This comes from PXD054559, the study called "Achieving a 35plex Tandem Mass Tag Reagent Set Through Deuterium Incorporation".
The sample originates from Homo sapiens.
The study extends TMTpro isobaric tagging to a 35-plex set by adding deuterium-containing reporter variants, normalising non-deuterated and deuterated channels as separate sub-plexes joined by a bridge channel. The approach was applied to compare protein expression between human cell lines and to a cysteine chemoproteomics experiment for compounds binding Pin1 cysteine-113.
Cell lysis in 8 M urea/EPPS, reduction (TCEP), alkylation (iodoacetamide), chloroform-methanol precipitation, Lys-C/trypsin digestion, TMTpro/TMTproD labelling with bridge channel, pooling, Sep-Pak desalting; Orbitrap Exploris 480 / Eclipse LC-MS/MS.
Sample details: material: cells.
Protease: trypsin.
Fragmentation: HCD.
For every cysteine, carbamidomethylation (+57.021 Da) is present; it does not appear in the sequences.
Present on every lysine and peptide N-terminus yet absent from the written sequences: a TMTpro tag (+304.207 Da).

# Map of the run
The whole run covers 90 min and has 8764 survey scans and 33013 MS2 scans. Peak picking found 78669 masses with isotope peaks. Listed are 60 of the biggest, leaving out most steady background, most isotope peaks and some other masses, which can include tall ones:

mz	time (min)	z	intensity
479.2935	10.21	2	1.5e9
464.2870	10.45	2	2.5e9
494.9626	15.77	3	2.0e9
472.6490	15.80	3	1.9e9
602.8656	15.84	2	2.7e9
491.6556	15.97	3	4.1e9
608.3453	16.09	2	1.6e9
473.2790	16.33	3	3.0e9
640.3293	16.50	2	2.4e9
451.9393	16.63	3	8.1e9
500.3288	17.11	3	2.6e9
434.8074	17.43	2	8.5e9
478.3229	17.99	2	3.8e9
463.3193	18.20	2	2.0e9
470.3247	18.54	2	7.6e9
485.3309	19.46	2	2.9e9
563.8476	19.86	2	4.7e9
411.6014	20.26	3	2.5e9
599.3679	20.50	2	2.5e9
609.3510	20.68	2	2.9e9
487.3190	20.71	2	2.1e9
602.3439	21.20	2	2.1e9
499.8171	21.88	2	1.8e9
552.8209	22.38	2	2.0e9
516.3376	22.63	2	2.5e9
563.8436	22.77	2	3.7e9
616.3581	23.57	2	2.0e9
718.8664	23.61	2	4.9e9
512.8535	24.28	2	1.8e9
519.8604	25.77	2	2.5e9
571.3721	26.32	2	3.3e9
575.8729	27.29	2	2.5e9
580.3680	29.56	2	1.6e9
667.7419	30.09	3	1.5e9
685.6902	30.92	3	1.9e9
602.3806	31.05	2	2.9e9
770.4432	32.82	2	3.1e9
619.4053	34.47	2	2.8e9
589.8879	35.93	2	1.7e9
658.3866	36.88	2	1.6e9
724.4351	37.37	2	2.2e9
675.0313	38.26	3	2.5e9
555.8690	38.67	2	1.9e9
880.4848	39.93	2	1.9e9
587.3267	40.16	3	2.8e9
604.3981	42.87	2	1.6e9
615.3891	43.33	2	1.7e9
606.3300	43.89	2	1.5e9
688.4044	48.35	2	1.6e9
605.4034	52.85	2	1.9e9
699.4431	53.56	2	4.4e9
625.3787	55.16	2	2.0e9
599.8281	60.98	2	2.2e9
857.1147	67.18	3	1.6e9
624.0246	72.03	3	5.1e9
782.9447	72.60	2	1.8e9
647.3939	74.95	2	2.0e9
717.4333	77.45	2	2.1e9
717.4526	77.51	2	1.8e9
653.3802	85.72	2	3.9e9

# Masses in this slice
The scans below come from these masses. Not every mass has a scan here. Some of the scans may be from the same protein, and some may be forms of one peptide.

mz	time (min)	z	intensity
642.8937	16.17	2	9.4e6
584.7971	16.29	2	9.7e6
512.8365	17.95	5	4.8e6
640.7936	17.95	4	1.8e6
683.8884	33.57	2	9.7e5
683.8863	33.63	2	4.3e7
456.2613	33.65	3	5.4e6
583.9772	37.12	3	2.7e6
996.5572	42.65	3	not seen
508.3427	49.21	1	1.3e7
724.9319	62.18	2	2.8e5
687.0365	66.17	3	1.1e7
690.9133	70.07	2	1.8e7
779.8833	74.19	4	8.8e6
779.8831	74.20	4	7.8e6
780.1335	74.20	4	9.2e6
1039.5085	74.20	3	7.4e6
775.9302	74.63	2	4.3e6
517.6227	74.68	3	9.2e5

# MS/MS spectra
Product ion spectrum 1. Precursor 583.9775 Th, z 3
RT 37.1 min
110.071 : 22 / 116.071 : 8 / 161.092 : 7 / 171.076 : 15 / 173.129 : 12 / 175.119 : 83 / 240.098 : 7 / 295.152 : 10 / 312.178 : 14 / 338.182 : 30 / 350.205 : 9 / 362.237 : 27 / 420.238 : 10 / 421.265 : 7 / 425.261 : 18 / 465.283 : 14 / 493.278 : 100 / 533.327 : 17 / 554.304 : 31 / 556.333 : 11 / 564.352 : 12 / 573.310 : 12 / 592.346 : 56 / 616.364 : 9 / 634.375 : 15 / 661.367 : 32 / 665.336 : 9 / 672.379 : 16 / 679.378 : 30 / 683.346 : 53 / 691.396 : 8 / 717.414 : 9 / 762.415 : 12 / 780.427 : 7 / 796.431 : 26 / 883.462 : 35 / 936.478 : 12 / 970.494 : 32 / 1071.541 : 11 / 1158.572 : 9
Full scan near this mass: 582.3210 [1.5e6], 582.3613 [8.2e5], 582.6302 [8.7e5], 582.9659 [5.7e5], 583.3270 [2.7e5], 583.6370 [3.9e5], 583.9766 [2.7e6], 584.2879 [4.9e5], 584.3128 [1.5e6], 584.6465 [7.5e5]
ID: GMVSTSSLEELHR, 99%
Source protein: MLX-interacting protein (MLXIP, Q9HAP2)
Peak annotations: 175.119 y1+, 312.178 y2+, 425.261 y3+, 554.304 y4+, 683.346 y5+, 796.431 y6+, 883.462 y7+, 970.494 y8+, 1071.541 y9+, 1158.572 y10+, 362.237 b1+, 493.278 b2+, 592.346 b3+, 679.378 b4+, 780.427 b5+, 295.152 y2-NH3+, 665.336 y5-H2O+, 661.367 b4-H2O+, 762.415 b5-H2O+, 936.478 b7-H2O+, 465.283 a2+, 564.352 a3+, 110.071 imm(H)

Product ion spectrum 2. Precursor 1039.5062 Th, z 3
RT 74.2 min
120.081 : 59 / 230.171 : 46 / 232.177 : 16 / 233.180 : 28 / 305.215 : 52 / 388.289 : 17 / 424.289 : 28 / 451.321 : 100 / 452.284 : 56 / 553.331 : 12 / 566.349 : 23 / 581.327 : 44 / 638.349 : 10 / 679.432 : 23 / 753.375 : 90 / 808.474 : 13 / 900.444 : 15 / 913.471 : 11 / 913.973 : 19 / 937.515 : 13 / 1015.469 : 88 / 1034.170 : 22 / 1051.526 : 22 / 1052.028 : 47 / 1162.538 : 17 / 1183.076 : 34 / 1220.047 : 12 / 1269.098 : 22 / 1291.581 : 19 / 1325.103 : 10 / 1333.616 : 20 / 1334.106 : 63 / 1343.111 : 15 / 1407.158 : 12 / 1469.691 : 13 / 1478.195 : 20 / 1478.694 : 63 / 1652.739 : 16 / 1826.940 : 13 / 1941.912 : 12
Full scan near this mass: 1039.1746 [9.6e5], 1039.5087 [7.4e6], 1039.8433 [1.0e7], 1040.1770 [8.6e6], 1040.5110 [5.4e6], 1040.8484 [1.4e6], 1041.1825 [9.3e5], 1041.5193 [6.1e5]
ID: FEGDFDFESANAQFNREELDK, 99%
Source protein: Protein LSM14 homolog B (LSM14B, Q9BX40)
Peak annotations: 451.321 y1+, 566.349 y2+, 679.432 y3+, 808.474 y4+, 937.515 y5+, 913.471 y13++, 1051.526 y15++, 452.284 b1+, 581.327 b2+, 638.349 b3+, 753.375 b4+, 900.444 b5+, 1015.469 b6+, 1162.538 b7+, 1291.581 b8+, 424.289 a1+, 553.331 a2+, 120.081 imm(F), 305.215 cleaved tag, 913.973 y13++ isotope, 1052.028 y15++ isotope

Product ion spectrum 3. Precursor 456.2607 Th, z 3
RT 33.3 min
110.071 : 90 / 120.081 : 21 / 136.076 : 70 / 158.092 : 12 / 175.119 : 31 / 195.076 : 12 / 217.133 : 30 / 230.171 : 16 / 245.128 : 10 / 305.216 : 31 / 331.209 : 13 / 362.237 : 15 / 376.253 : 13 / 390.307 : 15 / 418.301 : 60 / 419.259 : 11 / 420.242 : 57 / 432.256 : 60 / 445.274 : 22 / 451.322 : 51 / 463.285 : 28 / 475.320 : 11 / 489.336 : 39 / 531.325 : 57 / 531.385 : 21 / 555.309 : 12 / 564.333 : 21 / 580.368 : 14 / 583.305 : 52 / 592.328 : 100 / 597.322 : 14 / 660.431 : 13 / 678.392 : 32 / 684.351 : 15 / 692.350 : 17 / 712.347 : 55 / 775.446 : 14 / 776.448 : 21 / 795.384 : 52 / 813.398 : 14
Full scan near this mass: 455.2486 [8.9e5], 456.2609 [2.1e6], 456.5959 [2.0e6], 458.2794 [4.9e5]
ID: GTEPFVTGVR, 99%
Source protein: Protein transport protein Sec24C (SEC24C, P53992)
Peak annotations: 175.119 y1+, 331.209 y3+, 432.256 y4+, 531.325 y5+, 678.392 y6+, 775.446 y7+, 362.237 b1+, 463.285 b2+, 592.328 b3+, 158.092 y1-NH3+, 445.274 b2-H2O+, 564.333 a3+, 120.081 imm(F), 305.216 cleaved tag

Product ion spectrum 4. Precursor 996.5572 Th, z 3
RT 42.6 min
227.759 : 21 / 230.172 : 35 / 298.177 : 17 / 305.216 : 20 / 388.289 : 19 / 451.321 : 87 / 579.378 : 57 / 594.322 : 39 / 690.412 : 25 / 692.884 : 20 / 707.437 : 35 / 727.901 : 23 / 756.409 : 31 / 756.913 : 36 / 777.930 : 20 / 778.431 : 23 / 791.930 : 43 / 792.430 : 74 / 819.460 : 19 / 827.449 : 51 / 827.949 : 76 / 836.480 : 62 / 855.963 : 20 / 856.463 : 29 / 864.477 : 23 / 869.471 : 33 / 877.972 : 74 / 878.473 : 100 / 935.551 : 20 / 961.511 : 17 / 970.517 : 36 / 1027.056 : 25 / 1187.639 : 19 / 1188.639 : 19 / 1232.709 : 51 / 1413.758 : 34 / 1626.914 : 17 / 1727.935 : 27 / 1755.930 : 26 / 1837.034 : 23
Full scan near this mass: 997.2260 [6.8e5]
ID: NSVERPAEPVAGAATPSLVEQQK isolated at M+1, 99%
Source protein: Death-inducer obliterator 1 (DIDO1, Q9BTC0)
Peak annotations: 451.321 y1+, 579.378 y2+, 707.437 y3+, 836.480 y4+, 935.551 y5+, 1232.709 y8+, 1187.639 b8+, 594.322 b8++, 727.901 b11++, 756.409 b12++, 791.930 b13++, 827.449 b14++, 877.972 b15++, 690.412 y3-NH3+, 819.460 y4-NH3+, 298.177 int(PSL), 305.216 cleaved tag, 756.913 b12++ isotope, 792.430 b13++ isotope, 827.949 b14++ isotope, 878.473 b15++ isotope, 1188.639 b8+ isotope

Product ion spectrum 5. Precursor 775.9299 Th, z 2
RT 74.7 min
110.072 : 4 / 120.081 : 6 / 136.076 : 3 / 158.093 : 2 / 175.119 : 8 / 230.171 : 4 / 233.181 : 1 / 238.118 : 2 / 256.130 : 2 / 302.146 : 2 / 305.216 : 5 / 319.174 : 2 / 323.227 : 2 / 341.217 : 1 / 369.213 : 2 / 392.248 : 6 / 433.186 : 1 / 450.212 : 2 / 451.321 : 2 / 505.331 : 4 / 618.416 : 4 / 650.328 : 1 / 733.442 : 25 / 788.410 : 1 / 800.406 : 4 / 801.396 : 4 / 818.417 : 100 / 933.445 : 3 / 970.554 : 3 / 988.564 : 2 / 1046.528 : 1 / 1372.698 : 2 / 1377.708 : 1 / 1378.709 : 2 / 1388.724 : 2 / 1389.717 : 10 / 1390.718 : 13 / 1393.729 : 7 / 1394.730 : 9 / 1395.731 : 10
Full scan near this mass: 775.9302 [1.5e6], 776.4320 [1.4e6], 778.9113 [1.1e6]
ID: SLLDPASIMSGR, 99%
Source protein: ARF GTPase-activating protein GIT2 (GIT2, Q14161)
Peak annotations: 175.119 y1+, 319.174 y3+, 450.212 y4+, 650.328 y6+, 818.417 y8+, 933.445 y9+, 1046.528 y10+, 392.248 b1+, 505.331 b2+, 618.416 b3+, 733.442 b4+, 988.564 b7+, 158.093 y1-NH3+, 302.146 y3-NH3+, 433.186 y4-NH3+, 800.406 y8-H2O+, 801.396 y8-NH3+, 970.554 b7-H2O+, 238.118 int(PAS-H2O), 256.130 int(PAS), 369.213 int(PASI), 305.216 cleaved tag

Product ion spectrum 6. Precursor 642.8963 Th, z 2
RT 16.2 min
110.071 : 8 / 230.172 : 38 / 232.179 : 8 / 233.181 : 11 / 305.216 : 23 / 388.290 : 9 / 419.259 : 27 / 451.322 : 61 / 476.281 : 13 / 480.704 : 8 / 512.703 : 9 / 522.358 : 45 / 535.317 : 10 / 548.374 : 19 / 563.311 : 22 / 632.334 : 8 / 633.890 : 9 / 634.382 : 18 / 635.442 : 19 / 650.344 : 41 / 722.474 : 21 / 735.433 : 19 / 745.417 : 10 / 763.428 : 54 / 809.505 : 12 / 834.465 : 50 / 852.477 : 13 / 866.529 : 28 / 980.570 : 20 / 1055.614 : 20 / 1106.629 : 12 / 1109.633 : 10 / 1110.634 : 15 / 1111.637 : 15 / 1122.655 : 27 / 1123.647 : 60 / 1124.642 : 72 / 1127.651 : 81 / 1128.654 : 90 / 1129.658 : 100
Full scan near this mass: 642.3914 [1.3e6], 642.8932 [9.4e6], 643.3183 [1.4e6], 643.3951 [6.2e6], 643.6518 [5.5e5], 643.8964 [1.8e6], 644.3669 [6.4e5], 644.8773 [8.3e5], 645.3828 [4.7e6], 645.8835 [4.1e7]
ID: NGSSLAK, 99%
Source protein: Histone H1.10 (H1-10, Q92522)
Peak annotations: 451.322 y1+, 522.358 y2+, 635.442 y3+, 722.474 y4+, 809.505 y5+, 866.529 y6+, 419.259 b1+, 476.281 b2+, 563.311 b3+, 650.344 b4+, 763.428 b5+, 834.465 b6+, 632.334 b4-H2O+, 745.417 b5-H2O+, 535.317 a3+, 735.433 a5+, 633.890 p-H2O++, 634.382 p-NH3++, 305.216 cleaved tag

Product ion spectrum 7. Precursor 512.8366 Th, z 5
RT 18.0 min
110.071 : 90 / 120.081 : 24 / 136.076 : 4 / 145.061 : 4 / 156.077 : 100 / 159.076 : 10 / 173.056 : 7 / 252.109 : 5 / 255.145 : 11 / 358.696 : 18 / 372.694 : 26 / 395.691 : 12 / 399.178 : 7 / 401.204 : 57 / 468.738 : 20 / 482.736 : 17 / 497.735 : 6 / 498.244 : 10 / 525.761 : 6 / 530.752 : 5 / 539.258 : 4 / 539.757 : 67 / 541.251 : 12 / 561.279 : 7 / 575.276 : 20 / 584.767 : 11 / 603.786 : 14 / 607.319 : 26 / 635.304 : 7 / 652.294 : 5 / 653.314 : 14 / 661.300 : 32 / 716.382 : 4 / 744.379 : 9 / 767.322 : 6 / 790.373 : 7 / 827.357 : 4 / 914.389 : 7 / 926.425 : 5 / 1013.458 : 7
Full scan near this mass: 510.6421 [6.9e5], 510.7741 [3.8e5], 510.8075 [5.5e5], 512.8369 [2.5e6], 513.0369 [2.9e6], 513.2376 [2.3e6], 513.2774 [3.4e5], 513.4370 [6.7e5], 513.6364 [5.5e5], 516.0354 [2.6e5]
ID: GMGGHGYGGAGDASSGFHGGHFVH, 99%
Source protein: Heterogeneous nuclear ribonucleoprotein H3 (HNRNPH3, P31942)
Peak annotations: 156.077 y1+, 255.145 y2+, 653.314 y6+, 790.373 y7+, 395.691 y7++, 497.735 y9++, 541.251 y10++, 584.767 y11++, 607.319 b4+, 744.379 b5+, 372.694 b5++, 401.204 b6++, 482.736 b7++, 539.757 b9++, 575.276 b10++, 603.786 b11++, 661.300 b12++, 530.752 b9-H2O++, 652.294 b12-H2O++, 716.382 a5+, 145.061 int(SG), 159.076 int(AS), 173.056 int(GD), 252.109 int(GGH), 399.178 int(GFHG), 110.071 imm(H), 120.081 imm(F), 136.076 imm(Y)

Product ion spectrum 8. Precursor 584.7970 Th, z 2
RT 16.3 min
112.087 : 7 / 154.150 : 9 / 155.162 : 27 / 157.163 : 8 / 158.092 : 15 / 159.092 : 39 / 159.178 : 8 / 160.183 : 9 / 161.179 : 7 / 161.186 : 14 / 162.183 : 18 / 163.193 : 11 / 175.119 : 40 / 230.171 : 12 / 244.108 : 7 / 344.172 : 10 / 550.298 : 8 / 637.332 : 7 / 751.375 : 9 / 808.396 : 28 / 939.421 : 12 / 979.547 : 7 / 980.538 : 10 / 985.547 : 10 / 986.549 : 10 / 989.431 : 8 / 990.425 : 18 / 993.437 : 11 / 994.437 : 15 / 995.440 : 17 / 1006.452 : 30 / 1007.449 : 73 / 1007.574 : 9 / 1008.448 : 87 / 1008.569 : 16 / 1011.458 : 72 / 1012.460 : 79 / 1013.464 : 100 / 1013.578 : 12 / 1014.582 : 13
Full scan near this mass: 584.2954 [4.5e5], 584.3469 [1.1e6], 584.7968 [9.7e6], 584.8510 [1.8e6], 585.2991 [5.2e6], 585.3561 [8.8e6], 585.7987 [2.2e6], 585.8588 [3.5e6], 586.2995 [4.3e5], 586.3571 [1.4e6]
ID: GGMSGGGWR, 99%
Source protein: Heterogeneous nuclear ribonucleoprotein H3 (HNRNPH3, P31942)
Peak annotations: 175.119 y1+, 550.298 b3+, 637.332 b4+, 751.375 b6+, 808.396 b7+, 158.092 y1-NH3+, 344.172 y2-NH3+, 112.087 imm(R-NH3), 159.092 imm(W)

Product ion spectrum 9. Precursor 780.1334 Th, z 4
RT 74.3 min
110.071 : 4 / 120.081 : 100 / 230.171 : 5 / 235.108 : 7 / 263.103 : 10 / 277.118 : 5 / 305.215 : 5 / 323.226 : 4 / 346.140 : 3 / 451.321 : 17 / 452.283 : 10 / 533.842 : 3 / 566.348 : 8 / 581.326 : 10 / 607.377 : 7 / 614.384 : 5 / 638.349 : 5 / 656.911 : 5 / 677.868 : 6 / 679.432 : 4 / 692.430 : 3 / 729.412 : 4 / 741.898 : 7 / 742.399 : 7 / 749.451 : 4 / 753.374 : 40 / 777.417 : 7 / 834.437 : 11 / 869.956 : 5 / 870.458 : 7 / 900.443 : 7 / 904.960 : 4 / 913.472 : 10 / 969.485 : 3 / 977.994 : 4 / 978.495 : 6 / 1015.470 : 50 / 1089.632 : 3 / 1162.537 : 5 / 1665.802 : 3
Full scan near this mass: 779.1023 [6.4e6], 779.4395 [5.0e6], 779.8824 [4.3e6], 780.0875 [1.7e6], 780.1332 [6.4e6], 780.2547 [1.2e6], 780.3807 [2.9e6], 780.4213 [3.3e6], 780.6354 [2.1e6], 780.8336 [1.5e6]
ID: FEGDFDFESANAQFNREELDK isolated at M+1, 99%
Source protein: Protein LSM14 homolog B (LSM14B, Q9BX40)
Peak annotations: 451.321 y1+, 566.348 y2+, 679.432 y3+, 677.868 y8++, 741.898 y9++, 777.417 y10++, 834.437 y11++, 869.956 y12++, 913.472 y13++, 977.994 y14++, 452.283 b1+, 581.326 b2+, 638.349 b3+, 753.374 b4+, 900.443 b5+, 1015.470 b6+, 1162.537 b7+, 904.960 y13-NH3++, 969.485 y14-NH3++, 235.108 int(DF-CO), 263.103 int(DF), 277.118 int(FE), 120.081 imm(F), 305.215 cleaved tag, 742.399 y9++ isotope, 870.458 y12++ isotope, 978.495 y14++ isotope

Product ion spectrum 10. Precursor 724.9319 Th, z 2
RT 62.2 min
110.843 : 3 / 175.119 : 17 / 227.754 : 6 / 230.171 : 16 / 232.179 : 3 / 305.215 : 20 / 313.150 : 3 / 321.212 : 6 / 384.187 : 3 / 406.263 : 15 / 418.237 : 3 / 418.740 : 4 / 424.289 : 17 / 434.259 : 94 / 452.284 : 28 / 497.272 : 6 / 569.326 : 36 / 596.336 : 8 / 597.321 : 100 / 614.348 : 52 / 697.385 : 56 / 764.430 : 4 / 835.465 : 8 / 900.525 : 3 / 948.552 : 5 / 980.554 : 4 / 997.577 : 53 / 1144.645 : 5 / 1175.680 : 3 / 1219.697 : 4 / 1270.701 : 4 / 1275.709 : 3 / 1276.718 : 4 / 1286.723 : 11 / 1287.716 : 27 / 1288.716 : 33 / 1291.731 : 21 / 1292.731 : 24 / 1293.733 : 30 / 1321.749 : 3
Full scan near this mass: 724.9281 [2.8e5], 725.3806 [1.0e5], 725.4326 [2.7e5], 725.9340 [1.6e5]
ID: FPGSAALVGAVR, 99%
Source protein: Death-inducer obliterator 1 (DIDO1, Q9BTC0)
Peak annotations: 175.119 y1+, 900.525 y10+, 997.577 y11+, 452.284 b1+, 764.430 b5+, 835.465 b6+, 948.552 b7+, 1175.680 b10+, 980.554 y11-NH3+, 424.289 a1+, 305.215 cleaved tag

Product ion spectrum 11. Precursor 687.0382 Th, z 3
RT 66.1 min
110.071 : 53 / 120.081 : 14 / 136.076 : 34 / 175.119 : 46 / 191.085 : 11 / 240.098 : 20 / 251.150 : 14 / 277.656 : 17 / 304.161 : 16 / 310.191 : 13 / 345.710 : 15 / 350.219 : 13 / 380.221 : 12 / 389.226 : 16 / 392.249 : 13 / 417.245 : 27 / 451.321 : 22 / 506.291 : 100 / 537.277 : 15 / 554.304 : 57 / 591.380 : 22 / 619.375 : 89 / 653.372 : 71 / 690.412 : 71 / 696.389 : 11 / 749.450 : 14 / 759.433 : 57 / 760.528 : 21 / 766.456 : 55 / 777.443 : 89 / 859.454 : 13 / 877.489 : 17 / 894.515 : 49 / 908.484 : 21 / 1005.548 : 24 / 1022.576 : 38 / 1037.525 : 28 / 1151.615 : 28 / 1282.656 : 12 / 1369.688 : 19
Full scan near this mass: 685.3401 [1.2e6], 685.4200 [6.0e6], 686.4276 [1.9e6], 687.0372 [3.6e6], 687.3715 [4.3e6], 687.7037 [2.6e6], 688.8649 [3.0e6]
ID: SNLASMEQQIVHLER, 99%
Source protein: Protein diaphanous homolog 2 (DIAPH2, O60879)
Peak annotations: 175.119 y1+, 304.161 y2+, 417.245 y3+, 554.304 y4+, 277.656 y4++, 653.372 y5+, 766.456 y6+, 894.515 y7+, 1022.576 y8+, 1151.615 y9+, 1282.656 y10+, 1369.688 y11+, 392.249 b1+, 506.291 b2+, 619.375 b3+, 690.412 b4+, 777.443 b5+, 908.484 b6+, 1037.525 b7+, 537.277 y4-NH3+, 877.489 y7-NH3+, 1005.548 y8-NH3+, 759.433 b5-H2O+, 591.380 a3+, 749.450 a5+, 251.150 int(HL), 350.219 int(IVH), 110.071 imm(H)

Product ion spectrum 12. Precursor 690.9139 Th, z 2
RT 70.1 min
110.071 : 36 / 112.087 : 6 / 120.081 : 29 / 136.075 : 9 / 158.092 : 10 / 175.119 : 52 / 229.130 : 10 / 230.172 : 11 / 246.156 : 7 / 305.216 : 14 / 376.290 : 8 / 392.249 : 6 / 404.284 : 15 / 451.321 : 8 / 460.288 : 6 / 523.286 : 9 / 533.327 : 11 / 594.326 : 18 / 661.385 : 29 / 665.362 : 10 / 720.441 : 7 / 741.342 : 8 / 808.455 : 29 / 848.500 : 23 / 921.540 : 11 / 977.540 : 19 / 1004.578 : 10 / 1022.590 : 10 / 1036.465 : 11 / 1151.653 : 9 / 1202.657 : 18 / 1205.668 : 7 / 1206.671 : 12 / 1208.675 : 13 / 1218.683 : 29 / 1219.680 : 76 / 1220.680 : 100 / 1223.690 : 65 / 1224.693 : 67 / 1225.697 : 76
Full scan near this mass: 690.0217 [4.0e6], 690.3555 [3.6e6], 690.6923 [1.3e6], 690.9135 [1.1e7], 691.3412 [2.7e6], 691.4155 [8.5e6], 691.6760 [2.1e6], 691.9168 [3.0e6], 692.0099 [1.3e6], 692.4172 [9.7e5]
ID: VEQFLTIAR, 99%
Source protein: Death-inducer obliterator 1 (DIDO1, Q9BTC0)
Peak annotations: 175.119 y1+, 246.156 y2+, 460.288 y4+, 720.441 y6+, 848.500 y7+, 977.540 y8+, 404.284 b1+, 533.327 b2+, 661.385 b3+, 808.455 b4+, 921.540 b5+, 1022.590 b6+, 158.092 y1-NH3+, 229.130 y2-NH3+, 1004.578 b6-H2O+, 376.290 a1+, 112.087 imm(R-NH3), 120.081 imm(F), 305.216 cleaved tag

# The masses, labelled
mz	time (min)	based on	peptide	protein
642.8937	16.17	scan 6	NGSSLAK	H1-10
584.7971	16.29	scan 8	GGMSGGGWR	HNRNPH3
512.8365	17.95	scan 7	GMGGHGYGGAGDASSGFHGGHFVH	HNRNPH3
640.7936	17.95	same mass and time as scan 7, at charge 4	GMGGHGYGGAGDASSGFHGGHFVH	HNRNPH3
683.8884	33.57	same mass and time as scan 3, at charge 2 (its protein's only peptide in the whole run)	GTEPFVTGVR	SEC24C (rests on one peptide)
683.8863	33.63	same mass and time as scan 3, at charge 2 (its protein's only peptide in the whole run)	GTEPFVTGVR	SEC24C (rests on one peptide)
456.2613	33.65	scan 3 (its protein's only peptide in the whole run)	GTEPFVTGVR	SEC24C (rests on one peptide)
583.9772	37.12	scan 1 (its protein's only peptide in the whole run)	GMVSTSSLEELHR	MLXIP (rests on one peptide)
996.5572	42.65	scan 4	NSVERPAEPVAGAATPSLVEQQK isolated at M+1	DIDO1
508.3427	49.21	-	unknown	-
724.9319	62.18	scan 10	FPGSAALVGAVR	DIDO1
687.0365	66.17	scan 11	SNLASMEQQIVHLER	DIAPH2
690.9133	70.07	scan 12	VEQFLTIAR	DIDO1
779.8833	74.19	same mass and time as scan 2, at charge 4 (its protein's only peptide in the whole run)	FEGDFDFESANAQFNREELDK	LSM14B (rests on one peptide)
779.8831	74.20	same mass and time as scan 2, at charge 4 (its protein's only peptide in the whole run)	FEGDFDFESANAQFNREELDK	LSM14B (rests on one peptide)
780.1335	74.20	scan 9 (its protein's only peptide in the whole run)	FEGDFDFESANAQFNREELDK isolated at M+1	LSM14B (rests on one peptide)
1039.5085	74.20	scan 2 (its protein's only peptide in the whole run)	FEGDFDFESANAQFNREELDK	LSM14B (rests on one peptide)
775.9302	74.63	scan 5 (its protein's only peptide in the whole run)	SLLDPASIMSGR	GIT2 (rests on one peptide)
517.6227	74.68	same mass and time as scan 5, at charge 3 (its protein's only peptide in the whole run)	SLLDPASIMSGR	GIT2 (rests on one peptide)

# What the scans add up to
- Scans 4, 10 and 12: 3 peptides of Death-inducer obliterator 1 (DIDO1, Q9BTC0). These scans cover residues 74-82, 628-639 and 1455-1477 of its 2240 residues.
- Scans 7 and 8: 2 peptides of Heterogeneous nuclear ribonucleoprotein H3 (HNRNPH3, P31942). These scans cover residues 175-198 and 335-343 of its 346 residues.